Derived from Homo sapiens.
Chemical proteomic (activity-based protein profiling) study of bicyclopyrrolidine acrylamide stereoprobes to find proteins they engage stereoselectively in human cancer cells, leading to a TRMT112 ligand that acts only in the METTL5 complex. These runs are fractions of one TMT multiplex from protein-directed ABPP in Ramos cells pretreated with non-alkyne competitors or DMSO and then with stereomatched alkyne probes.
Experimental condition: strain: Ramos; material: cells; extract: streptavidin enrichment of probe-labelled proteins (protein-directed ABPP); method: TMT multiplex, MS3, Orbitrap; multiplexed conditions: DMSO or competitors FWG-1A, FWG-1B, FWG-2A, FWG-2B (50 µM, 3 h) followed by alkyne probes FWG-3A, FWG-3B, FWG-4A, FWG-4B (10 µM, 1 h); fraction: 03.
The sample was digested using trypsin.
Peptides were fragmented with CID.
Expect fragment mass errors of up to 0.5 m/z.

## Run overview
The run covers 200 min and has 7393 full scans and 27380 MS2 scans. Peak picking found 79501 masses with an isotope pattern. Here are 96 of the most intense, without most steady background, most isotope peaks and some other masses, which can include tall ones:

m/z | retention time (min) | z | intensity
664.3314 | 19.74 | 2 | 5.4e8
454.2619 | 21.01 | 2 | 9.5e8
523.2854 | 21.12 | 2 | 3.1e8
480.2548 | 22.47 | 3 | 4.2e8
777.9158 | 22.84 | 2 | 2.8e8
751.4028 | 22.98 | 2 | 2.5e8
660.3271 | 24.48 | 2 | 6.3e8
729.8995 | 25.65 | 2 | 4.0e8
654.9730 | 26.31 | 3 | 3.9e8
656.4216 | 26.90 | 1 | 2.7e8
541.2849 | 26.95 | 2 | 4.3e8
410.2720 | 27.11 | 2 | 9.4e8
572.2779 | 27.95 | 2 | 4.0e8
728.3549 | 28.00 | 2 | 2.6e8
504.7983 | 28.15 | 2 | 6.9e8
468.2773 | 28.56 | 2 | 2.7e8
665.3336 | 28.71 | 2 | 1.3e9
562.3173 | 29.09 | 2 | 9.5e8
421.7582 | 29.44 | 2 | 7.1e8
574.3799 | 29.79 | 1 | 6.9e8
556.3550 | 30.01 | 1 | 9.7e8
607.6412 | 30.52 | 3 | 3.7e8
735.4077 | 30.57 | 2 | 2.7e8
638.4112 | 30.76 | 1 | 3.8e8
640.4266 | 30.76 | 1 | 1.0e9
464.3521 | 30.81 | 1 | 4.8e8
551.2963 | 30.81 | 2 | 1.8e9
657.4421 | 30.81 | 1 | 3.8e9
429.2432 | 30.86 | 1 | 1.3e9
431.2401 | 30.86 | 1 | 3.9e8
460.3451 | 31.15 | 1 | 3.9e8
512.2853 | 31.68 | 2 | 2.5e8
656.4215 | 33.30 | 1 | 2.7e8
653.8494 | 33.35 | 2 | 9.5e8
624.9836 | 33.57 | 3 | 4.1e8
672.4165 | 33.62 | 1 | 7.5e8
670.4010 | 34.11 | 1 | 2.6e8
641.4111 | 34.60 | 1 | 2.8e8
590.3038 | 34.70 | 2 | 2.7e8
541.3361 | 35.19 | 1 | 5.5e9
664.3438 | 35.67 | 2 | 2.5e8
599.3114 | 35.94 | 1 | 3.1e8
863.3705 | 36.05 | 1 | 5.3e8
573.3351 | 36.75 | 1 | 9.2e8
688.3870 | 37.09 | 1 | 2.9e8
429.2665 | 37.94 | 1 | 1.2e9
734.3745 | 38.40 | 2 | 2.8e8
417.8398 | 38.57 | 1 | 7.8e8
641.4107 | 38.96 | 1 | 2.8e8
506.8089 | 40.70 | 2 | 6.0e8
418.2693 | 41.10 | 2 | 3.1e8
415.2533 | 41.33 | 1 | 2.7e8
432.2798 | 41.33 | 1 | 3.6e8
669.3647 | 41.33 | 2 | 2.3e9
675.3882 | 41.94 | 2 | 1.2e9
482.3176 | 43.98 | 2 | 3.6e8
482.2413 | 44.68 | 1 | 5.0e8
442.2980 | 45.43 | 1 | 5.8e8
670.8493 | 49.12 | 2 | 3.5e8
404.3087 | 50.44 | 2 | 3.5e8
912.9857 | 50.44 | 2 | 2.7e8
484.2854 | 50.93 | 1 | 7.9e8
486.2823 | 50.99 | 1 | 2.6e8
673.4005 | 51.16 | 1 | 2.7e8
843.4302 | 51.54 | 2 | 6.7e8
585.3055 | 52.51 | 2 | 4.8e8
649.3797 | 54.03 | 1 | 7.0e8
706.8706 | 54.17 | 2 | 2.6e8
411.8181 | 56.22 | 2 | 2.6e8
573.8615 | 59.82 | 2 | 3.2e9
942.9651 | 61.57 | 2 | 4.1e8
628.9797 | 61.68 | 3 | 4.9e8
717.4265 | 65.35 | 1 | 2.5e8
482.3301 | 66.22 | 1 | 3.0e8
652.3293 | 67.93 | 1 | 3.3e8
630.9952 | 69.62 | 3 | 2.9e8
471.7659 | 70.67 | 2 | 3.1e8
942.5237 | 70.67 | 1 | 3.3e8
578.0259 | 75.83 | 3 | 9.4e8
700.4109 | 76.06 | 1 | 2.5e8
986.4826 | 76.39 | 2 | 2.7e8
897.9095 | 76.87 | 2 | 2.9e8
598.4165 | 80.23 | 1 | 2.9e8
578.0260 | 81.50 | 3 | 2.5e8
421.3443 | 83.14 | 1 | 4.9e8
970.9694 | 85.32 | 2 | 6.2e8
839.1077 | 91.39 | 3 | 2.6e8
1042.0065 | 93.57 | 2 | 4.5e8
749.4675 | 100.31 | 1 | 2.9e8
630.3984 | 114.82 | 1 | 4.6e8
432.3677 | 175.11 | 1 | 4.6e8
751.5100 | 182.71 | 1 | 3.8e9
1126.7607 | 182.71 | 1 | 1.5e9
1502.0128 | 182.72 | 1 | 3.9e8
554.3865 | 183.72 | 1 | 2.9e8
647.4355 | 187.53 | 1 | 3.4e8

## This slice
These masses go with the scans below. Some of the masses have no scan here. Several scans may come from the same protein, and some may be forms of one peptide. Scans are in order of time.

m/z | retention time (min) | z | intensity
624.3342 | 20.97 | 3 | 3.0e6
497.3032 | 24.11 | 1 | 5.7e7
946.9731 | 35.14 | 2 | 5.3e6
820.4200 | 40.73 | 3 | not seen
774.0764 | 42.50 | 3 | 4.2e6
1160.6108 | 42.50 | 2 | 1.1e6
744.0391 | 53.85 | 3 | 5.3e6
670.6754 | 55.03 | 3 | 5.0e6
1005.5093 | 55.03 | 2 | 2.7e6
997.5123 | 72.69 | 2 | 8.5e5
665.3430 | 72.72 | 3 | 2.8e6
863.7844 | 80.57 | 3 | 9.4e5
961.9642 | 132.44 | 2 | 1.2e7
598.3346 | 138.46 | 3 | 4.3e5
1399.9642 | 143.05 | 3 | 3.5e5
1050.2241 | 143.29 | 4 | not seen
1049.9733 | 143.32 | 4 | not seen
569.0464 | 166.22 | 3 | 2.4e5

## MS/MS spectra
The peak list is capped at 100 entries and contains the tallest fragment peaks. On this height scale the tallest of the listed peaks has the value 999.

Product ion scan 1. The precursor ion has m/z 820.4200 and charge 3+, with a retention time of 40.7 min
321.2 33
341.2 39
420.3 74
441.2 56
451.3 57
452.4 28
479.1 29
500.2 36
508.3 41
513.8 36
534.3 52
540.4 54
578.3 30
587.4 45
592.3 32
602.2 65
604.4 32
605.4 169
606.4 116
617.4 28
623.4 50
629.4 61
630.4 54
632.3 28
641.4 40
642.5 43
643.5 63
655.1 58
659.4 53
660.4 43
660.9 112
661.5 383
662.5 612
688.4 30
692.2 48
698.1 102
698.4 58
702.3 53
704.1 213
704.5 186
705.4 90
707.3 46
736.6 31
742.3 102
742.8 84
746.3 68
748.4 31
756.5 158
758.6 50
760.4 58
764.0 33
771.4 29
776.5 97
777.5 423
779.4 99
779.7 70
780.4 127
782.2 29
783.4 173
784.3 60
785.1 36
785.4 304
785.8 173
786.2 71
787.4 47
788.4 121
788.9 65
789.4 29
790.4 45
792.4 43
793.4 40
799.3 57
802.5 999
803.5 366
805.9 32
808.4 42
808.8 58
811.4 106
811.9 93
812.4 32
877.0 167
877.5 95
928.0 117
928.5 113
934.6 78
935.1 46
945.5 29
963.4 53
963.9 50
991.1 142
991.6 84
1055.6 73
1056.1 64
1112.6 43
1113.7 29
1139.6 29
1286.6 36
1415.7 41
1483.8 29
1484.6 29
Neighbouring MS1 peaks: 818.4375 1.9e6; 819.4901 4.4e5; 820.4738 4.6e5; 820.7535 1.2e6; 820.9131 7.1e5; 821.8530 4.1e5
Interpreted peaks: y4 at 479.1; b2 at 534.3; y5 at 592.3; b3 at 605.4; b9 2+ at 660.9; b4 at 702.3; b13 3+ at 704.1; y6 at 707.3; b14 3+ at 742.8; b15 3+ at 785.4; a5 at 802.5; b10 2+ at 877.0; y13 2+ at 928.0; b11 2+ at 934.6; b6 at 945.5; b12 2+ at 991.1; b13 2+ at 1055.6; y7 at 1139.6; y8 at 1286.6; y9 at 1415.7
Peptide candidates:
1. TK[TMTpro]APQDVEM[Oxidation]K[TMTpro]DLEDES [0.90]
Source protein: Uncharacterized protein C11orf98 (C11orf98, E9PRG8)

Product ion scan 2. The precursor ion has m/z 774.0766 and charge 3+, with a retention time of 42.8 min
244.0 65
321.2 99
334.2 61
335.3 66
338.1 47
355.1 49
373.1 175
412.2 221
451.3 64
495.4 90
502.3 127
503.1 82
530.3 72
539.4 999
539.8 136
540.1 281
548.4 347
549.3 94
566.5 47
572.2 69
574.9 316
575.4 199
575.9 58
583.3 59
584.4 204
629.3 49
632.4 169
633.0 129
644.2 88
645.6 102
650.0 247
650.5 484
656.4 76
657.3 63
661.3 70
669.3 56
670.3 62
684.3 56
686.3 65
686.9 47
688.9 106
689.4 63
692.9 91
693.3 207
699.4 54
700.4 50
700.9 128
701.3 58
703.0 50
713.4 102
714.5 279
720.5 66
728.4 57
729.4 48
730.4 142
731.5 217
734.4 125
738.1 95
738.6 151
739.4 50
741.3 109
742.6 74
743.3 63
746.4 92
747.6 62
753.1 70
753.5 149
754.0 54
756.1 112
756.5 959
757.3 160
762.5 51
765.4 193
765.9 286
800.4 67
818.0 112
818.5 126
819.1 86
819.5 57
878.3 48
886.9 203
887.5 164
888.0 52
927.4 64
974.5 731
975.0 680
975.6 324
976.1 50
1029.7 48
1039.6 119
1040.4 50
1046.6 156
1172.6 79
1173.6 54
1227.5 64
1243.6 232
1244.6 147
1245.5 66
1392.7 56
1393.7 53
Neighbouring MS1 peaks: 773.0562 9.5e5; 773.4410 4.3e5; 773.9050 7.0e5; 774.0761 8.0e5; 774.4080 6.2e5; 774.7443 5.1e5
Interpreted peaks: b2 at 244.0; b3-H2O at 355.1; b3 at 373.1; y1 at 451.3; y4 2+ at 539.4; y2 at 548.4; y2 isotope at 549.3; y5 2+ at 574.9; y6 2+ at 632.4; y12 3+ at 650.5; b6 at 686.3; y7 2+ at 688.9; y13 3+ at 693.3; y8 2+ at 753.5; y9 2+ at 818.5; b13 2+ at 886.9; y12 2+ at 974.5; b10 at 1172.6; b10 isotope at 1173.6; b11 at 1243.6; b11 isotope at 1244.6
Peptide candidates:
1. NEEPSEEEIDAPK[TMTpro]PK[TMTpro] [0.99]
Source protein: Nucleolar RNA helicase 2 (DDX21, Q9NR30)

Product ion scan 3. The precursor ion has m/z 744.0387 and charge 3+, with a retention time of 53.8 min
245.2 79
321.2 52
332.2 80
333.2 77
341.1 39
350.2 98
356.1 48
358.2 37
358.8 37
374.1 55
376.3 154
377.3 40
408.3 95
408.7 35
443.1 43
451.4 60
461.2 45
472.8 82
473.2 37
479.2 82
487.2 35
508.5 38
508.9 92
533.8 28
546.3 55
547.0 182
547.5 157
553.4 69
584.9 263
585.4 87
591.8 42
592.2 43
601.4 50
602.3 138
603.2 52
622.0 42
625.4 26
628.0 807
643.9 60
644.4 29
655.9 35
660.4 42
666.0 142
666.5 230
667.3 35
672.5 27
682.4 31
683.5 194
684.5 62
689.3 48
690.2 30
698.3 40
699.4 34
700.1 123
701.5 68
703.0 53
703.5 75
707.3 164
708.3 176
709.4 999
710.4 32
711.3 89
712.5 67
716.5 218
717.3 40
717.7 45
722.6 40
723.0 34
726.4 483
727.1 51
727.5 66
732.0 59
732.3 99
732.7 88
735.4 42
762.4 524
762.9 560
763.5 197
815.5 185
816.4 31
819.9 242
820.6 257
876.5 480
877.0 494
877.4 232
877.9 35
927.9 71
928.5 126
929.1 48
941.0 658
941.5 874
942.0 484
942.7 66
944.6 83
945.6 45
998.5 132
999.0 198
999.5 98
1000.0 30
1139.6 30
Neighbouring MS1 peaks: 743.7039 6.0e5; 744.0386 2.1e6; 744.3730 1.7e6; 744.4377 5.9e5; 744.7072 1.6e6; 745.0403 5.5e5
Against scan 1, the neutral mass is about 229.14 Da lighter. The peaks in common include scan 1's y4, y5, y6 and y7. Shifted by that mass, divided by the ion's charge: scan 1's b3 to 376.3 (b1 here), b6 to 716.5 (b4 here), b10 2+ to 762.4 (b8 2+ here), b11 2+ to 819.9 (b9 2+ here), b12 2+ to 877.0 (b10 2+ here).
Interpreted peaks: y3-H2O at 332.2; y3 at 350.2; b1 at 376.3; b1 isotope at 377.3; y4-H2O at 461.2; y4 at 479.2; y5 at 592.2; b3 at 601.4; y8 2+ at 643.9; y6-H2O at 689.3; y6 at 707.3; y9 2+ at 708.3; b4 at 716.5; b4 isotope at 717.3; b8 2+ at 762.4; b5 or y11 2+ at 815.5; b9 2+ at 819.9; b10 2+ at 877.0; b11 2+ at 941.5; b6 at 944.6; b6 isotope at 945.6; b12 2+ at 998.5; y7 at 1139.6
Peptide candidates:
1. [TMTpro]-APQDVEM[Oxidation]K[TMTpro]DLEDES [0.99]
Source protein: Uncharacterized protein C11orf98 (C11orf98, E9PRG8)

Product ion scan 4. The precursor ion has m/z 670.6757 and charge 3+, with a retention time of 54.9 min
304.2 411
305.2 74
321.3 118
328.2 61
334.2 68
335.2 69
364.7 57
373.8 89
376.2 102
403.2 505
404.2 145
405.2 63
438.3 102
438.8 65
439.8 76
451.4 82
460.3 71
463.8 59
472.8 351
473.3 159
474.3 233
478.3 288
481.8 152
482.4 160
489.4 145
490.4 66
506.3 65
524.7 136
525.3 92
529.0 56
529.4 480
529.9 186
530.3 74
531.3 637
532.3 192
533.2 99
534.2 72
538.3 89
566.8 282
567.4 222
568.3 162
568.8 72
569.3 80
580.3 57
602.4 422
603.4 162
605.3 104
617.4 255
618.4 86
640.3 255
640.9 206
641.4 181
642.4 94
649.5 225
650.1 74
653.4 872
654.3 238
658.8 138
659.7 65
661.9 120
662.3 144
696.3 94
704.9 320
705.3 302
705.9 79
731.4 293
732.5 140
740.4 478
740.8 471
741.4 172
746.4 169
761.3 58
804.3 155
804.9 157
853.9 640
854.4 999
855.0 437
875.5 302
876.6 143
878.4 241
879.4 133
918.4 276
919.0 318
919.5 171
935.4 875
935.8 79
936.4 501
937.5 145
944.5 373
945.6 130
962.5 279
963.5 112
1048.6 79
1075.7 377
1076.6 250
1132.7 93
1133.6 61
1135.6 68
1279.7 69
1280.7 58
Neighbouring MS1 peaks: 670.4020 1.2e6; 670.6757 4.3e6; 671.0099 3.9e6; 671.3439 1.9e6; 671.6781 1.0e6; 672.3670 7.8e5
Interpreted peaks: y2 at 304.2; b1 at 376.2; y3 at 403.2; y3 isotope at 404.2; y7 2+ at 439.8; b2 at 489.4; y9 2+ at 524.7; b7-H2O 2+ at 529.4; y4 at 531.3; y4 isotope at 532.3; b7 2+ at 538.3; b8 2+ at 566.8; y5 at 602.4; y5 isotope at 603.4; b3 at 617.4; b3 isotope at 618.4; b9 2+ at 640.3; b10 2+ at 704.9; y6 at 731.4; y6 isotope at 732.5; b11 2+ at 740.4; b4 at 746.4; y13 2+ at 761.3; b12 2+ at 804.9; b13 2+ at 853.9; b5 at 875.5; b5 isotope at 876.6; y7 at 878.4; y7 isotope at 879.4; b14 2+ or y8-NH3 at 918.4; y8 at 935.4; b6-H2O at 944.5; b6-H2O isotope at 945.6; b6 at 962.5; b6 isotope at 963.5; y9 at 1048.6; b7 at 1075.7; b7 isotope at 1076.6; b8 at 1132.7; b8 isotope at 1133.6; y10 at 1135.6; b9 at 1279.7; b9 isotope at 1280.7
Peptide candidates:
1. [TMTpro]-ALQEESLGM[Oxidation]EAQVER [0.99]
Source protein: Kinesin-like protein KIF18B (KIF18B, Q86Y91)

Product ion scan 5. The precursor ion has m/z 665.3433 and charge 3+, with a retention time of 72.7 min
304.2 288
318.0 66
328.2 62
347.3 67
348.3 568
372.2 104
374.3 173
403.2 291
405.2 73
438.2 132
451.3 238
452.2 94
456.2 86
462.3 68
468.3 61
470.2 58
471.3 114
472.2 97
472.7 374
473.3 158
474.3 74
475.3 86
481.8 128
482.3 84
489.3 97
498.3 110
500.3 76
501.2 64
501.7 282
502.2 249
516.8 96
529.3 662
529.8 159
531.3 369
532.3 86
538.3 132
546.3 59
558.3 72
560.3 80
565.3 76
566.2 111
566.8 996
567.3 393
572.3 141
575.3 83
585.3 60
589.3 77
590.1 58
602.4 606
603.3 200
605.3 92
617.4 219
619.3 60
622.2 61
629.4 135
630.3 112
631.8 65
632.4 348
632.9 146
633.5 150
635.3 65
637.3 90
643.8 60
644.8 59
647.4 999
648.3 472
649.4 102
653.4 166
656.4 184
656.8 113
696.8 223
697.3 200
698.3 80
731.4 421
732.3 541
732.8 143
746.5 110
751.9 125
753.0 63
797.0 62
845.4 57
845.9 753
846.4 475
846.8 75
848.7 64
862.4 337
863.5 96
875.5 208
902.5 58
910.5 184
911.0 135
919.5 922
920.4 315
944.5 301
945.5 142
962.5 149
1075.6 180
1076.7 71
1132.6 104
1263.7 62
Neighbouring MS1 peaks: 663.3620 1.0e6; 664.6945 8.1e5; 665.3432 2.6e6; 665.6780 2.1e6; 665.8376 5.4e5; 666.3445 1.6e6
Compared with scan 4, the neutral mass is about 16.00 Da lighter. Recurring here: scan 4's b7 2+, b8, b8 2+, y2, y3, y4, y5 and y6. Shifted by that mass, divided by the ion's charge: that scan's b9 to 1263.7, b9 2+ to 632.4, b10 2+ to 696.8, b11 2+ to 732.3, b13 2+ to 845.9.
Interpreted peaks: y2 at 304.2; a1 at 348.3; y3 at 403.2; b2 at 489.3; y9 2+ at 516.8; b7-H2O 2+ at 529.3; y4 at 531.3; y4 isotope at 532.3; b7 2+ at 538.3; y10 2+ at 560.3; b8 2+ at 566.8; y5-NH3 at 585.3; y5 at 602.4; y5 isotope at 603.3; b3 at 617.4; b9 2+ at 632.4; b10 2+ at 696.8; y6 at 731.4; b11 2+ at 732.3; b4 at 746.5; y7-NH3 at 845.4; b13 2+ at 845.9; y7 at 862.4; y7 isotope at 863.5; b5 at 875.5; b14 2+ at 910.5; y8 at 919.5; y8 isotope at 920.4; b6-H2O at 944.5; b6 at 962.5; b7 at 1075.6; b7 isotope at 1076.7; b8 at 1132.6; b9 at 1263.7
Peptide candidates:
1. [TMTpro]-ALQEESLGMEAQVER [0.99]
Source protein: Kinesin-like protein KIF18B (KIF18B, Q86Y91)

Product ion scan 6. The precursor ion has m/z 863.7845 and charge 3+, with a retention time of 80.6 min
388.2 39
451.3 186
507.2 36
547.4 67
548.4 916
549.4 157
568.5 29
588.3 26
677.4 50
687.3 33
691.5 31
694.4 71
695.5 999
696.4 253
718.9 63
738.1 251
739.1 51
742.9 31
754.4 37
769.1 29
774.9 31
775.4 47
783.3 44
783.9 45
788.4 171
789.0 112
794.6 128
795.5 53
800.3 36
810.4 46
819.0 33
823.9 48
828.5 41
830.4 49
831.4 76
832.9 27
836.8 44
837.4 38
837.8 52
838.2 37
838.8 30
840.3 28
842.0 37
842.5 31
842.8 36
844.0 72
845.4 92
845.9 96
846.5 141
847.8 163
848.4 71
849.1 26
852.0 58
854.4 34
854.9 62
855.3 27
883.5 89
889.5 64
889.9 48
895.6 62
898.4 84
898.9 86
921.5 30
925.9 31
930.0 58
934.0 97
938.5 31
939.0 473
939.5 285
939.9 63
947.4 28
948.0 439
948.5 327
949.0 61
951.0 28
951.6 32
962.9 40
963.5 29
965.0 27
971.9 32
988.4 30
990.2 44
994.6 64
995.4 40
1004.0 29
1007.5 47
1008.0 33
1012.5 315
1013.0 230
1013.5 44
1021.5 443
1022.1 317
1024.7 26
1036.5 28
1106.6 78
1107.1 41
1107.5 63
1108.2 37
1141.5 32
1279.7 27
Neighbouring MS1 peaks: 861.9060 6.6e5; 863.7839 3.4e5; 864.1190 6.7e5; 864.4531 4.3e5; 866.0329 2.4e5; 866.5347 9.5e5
Interpreted peaks: y1 at 451.3; y2 at 548.4; y2 isotope at 549.4; y3 at 695.5; y3 isotope at 696.4; y4 at 794.6; y4 isotope at 795.5; b12 2+ at 847.8; y5 at 895.6; b13 2+ at 898.9; b14-H2O 2+ at 939.0; b14 2+ at 948.0; b6 at 994.6; b6 isotope at 995.4; b15-H2O 2+ at 1012.5; b15 2+ at 1021.5; y6 at 1024.7
Peptide candidates:
1. SDK[TMTpro]TEEIAEEEETVFPK[TMTpro] [0.99]
Source protein: Nucleolar RNA helicase 2 (DDX21, Q9NR30)

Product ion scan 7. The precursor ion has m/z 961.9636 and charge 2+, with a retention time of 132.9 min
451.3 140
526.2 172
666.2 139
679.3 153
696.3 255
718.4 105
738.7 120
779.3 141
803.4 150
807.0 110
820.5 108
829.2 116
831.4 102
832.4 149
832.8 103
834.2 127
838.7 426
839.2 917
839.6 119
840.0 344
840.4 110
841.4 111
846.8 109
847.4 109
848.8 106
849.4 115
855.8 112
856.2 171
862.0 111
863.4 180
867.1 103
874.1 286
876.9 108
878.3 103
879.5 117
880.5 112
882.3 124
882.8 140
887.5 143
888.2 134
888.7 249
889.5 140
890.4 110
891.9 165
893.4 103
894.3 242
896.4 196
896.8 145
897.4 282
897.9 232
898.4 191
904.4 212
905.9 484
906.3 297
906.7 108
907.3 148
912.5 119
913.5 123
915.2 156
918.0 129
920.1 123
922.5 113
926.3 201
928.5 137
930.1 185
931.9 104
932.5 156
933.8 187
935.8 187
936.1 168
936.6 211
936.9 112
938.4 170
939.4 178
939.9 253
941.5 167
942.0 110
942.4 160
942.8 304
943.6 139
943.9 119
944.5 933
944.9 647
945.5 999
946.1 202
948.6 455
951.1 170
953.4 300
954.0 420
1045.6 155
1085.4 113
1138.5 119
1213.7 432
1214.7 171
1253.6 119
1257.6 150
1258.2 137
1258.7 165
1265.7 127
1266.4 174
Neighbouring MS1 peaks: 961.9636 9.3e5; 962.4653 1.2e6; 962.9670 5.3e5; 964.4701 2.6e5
Interpreted peaks: -
Peptide candidates: none found

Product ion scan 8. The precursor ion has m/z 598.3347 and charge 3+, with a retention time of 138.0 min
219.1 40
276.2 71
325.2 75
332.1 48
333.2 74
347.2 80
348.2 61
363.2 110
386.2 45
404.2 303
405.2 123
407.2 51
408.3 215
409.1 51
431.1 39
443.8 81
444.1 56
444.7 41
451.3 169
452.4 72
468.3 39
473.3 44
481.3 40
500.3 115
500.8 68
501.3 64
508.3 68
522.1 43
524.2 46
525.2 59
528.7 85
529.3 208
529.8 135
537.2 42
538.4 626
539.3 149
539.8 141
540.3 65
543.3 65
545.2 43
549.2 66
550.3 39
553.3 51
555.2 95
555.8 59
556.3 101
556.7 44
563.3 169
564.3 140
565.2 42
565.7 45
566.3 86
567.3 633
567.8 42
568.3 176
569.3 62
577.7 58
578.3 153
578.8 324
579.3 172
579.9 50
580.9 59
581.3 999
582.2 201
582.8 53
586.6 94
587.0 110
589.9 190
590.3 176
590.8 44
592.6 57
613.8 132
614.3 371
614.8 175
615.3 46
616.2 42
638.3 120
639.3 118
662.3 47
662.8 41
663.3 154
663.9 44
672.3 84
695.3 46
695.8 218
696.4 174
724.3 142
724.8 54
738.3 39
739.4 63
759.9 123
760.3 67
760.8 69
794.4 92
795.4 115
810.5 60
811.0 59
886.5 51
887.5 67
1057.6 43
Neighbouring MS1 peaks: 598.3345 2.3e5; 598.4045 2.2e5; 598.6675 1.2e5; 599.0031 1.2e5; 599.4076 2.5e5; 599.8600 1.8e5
Interpreted peaks: y2 at 276.2; y3 at 347.2; y4 at 404.2; b1 at 468.3; b7 2+ at 529.3; b2 at 555.2; y5 at 567.3; b8 2+ at 578.8; b9 2+ at 614.3; y6 at 638.3; y13 2+ at 663.3; b10 2+ at 695.8; b11 2+ at 724.3; b4 at 739.4; b12 2+ at 759.9; y8 at 794.4; b5 at 886.5
Peptide candidates:
1. [TMTpro]-YSALFLGVAYGATR [0.90]
Source protein: ATP synthase F(0) complex subunit e, mitochondrial (ATP5ME, P56385)

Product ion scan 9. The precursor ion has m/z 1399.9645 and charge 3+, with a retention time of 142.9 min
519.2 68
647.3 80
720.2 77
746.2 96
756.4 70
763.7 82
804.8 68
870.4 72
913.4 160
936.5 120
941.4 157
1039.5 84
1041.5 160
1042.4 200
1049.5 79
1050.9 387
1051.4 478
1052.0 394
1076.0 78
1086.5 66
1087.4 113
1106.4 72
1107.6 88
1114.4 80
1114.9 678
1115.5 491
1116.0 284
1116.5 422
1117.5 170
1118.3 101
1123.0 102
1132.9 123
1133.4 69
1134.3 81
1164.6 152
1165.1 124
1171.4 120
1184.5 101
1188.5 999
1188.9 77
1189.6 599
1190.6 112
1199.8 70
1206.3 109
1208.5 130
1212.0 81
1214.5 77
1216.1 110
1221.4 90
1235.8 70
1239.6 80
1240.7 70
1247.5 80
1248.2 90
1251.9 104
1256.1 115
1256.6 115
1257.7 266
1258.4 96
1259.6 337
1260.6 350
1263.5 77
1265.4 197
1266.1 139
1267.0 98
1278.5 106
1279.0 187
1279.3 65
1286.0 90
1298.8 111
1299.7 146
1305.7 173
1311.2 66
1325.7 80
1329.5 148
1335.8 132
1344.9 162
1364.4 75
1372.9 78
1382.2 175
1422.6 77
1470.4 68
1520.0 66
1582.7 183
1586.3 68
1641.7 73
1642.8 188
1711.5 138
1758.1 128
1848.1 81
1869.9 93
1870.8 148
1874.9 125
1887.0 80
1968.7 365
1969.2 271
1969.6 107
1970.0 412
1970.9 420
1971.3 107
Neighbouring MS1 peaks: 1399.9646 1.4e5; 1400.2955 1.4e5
Interpreted peaks: y6 at 746.2; b6 at 941.4; b17 2+ at 1049.5; y17 2+ at 1051.4; y18 2+ at 1086.5; y19 2+ at 1114.9; y20 2+ at 1164.6; y10 at 1188.5; y21 2+ at 1221.4; y11 at 1259.6; y22 2+ at 1279.0; b9 at 1298.8; y12 at 1422.6; y13 at 1582.7; b12 at 1641.7; b14 at 1869.9; y15 at 1874.9
Peptide candidates:
1. [TMTpro]-SYLSGEEVEDDLDLVGAPEYEC[Carbamidomethyl]YAPDTEELEAER isolated at M+1 [0.90]
Source protein: Putative ribosome-binding factor A, mitochondrial (RBFA, Q8N0V3)

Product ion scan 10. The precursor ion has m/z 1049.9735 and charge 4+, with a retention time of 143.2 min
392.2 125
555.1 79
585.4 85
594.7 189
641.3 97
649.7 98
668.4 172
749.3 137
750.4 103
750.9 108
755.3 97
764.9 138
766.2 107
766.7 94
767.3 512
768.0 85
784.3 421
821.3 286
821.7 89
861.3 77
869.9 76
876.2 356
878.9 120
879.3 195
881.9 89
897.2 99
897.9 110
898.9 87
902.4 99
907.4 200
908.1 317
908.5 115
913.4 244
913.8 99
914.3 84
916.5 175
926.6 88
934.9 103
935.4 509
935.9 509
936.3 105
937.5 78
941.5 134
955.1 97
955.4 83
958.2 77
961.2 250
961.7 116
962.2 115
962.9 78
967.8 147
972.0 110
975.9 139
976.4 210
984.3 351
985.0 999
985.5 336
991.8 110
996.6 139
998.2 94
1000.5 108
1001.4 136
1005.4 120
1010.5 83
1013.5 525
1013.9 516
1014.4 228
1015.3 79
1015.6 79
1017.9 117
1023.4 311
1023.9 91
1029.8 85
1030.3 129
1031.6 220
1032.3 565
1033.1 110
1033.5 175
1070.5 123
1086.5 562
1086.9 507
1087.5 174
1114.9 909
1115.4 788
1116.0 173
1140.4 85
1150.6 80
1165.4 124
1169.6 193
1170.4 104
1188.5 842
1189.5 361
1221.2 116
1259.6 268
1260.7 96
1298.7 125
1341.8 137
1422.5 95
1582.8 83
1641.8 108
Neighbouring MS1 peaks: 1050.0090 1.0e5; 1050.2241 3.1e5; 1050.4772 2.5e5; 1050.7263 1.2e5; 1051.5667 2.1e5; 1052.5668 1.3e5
Interpreted peaks: b1 at 392.2; b2 at 555.1; b3 at 668.4; b4 at 755.3; b6 at 941.5; y8 at 976.4; b7 at 1070.5; y18 2+ at 1086.5; y19 2+ at 1114.9; b8 at 1169.6; b8 isotope at 1170.4; y10 at 1188.5; y10 isotope at 1189.5; y21 2+ at 1221.2; y11 at 1259.6; y11 isotope at 1260.7; b9 at 1298.7; y12 at 1422.5; y13 at 1582.8; b12 at 1641.8
Peptide candidates:
1. [TMTpro]-SYLSGEEVEDDLDLVGAPEYEC[Carbamidomethyl]YAPDTEELEAER [0.99]
Source protein: Putative ribosome-binding factor A, mitochondrial (RBFA, Q8N0V3)

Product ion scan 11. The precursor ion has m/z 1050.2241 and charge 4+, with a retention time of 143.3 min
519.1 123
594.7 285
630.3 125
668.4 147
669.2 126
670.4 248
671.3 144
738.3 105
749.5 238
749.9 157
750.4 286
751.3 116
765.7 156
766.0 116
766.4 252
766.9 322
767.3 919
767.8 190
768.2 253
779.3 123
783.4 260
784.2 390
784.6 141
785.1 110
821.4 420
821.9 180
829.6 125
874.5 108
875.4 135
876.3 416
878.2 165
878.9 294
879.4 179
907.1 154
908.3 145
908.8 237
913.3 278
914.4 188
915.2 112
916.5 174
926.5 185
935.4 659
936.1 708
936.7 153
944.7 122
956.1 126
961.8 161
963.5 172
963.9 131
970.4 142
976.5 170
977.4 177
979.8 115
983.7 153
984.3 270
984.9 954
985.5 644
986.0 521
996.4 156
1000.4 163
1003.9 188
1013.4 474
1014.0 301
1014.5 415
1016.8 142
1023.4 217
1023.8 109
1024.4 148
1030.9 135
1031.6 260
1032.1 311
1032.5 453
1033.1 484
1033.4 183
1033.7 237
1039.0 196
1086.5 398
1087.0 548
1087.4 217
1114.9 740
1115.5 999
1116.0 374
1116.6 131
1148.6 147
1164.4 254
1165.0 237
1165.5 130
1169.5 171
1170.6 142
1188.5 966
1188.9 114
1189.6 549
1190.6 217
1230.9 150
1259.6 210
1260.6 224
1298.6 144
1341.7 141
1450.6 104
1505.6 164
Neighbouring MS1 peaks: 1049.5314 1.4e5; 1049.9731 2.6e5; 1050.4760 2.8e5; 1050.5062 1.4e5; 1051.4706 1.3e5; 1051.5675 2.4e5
Interpreted peaks: b3 at 668.4; y7 at 875.4; y8 at 976.5; y18 2+ at 1086.5; y19 2+ at 1114.9; y20 2+ at 1164.4; b8 at 1169.5; b8 isotope at 1170.6; y10 at 1188.5; y11 at 1259.6; b9 at 1298.6
Peptide candidates:
1. [TMTpro]-SYLSGEEVEDDLDLVGAPEYEC[Carbamidomethyl]YAPDTEELEAER isolated at M+1 [0.90]
Source protein: Putative ribosome-binding factor A, mitochondrial (RBFA, Q8N0V3)

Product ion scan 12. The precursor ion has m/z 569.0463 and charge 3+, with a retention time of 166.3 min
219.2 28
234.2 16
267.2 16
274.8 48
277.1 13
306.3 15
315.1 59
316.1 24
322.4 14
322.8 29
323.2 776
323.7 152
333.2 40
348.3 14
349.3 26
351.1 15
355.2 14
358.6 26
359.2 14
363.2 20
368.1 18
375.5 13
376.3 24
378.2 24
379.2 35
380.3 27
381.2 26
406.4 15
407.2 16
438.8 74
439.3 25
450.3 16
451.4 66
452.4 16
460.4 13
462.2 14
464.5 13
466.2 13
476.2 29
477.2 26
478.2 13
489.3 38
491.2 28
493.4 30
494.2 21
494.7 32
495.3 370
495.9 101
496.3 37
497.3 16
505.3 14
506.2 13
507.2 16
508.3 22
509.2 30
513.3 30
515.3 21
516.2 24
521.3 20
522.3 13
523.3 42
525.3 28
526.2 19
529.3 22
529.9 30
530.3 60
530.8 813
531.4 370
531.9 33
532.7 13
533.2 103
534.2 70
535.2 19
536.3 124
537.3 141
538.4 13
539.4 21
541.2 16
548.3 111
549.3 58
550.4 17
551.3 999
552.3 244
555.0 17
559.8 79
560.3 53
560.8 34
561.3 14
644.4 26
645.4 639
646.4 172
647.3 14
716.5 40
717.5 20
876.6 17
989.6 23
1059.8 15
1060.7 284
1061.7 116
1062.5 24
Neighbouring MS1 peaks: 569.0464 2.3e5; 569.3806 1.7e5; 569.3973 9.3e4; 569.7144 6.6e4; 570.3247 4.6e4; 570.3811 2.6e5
Interpreted peaks: y3 2+ at 323.2; b5 2+ at 438.8; y1 at 451.4; b6 2+ at 495.3; b7 2+ at 530.8; b2-H2O at 533.2; y2 at 548.3; b2 at 551.3; b2 isotope at 552.3; y3 at 645.4; y3 isotope at 646.4; y4 at 716.5; y4 isotope at 717.5; b6 at 989.6; b7 at 1060.7; b7 isotope at 1061.7
Peptide candidates:
1. [TMTpro]-FVILVLAPPK[TMTpro] [0.99]
Source protein: Solute carrier family 4 member 11 (SLC4A11, Q8NBS3)

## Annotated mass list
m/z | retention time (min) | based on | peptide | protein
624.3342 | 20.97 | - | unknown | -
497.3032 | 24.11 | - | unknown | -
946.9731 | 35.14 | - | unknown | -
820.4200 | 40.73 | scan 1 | TK[TMTpro]APQDVEM[Oxidation]K[TMTpro]DLEDES | C11orf98
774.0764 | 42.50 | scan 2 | NEEPSEEEIDAPK[TMTpro]PK[TMTpro] | DDX21
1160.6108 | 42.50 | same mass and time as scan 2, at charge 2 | NEEPSEEEIDAPK[TMTpro]PK[TMTpro] | DDX21
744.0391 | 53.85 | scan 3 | [TMTpro]-APQDVEM[Oxidation]K[TMTpro]DLEDES | C11orf98
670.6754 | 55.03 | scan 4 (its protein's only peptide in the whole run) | [TMTpro]-ALQEESLGM[Oxidation]EAQVER | KIF18B (rests on one peptide)
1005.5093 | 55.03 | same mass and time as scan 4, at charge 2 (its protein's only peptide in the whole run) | [TMTpro]-ALQEESLGM[Oxidation]EAQVER | KIF18B (rests on one peptide)
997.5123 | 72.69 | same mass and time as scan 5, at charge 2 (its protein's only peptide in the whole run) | [TMTpro]-ALQEESLGMEAQVER | KIF18B (rests on one peptide)
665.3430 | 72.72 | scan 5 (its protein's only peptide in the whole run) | [TMTpro]-ALQEESLGMEAQVER | KIF18B (rests on one peptide)
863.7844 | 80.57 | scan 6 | SDK[TMTpro]TEEIAEEEETVFPK[TMTpro] | DDX21
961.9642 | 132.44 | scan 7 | unknown | -
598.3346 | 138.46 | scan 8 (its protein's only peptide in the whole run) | [TMTpro]-YSALFLGVAYGATR | ATP5ME (rests on one peptide)
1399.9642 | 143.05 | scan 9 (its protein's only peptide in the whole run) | [TMTpro]-SYLSGEEVEDDLDLVGAPEYEC[Carbamidomethyl]YAPDTEELEAER isolated at M+1 | RBFA (rests on one peptide)
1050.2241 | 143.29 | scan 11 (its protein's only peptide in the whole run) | [TMTpro]-SYLSGEEVEDDLDLVGAPEYEC[Carbamidomethyl]YAPDTEELEAER isolated at M+1 | RBFA (rests on one peptide)
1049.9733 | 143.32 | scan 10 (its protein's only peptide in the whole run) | [TMTpro]-SYLSGEEVEDDLDLVGAPEYEC[Carbamidomethyl]YAPDTEELEAER | RBFA (rests on one peptide)
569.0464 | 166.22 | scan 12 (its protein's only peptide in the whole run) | [TMTpro]-FVILVLAPPK[TMTpro] | SLC4A11 (rests on one peptide)

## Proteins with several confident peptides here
- Scans 1 and 3: 2 peptides of Uncharacterized protein C11orf98 (C11orf98, E9PRG8). These scans cover residues 108-123 of its 123 residues.
- Scans 2 and 6: 2 peptides of Nucleolar RNA helicase 2 (DDX21, Q9NR30). These scans cover residues 38-54 and 117-131 of its 783 residues.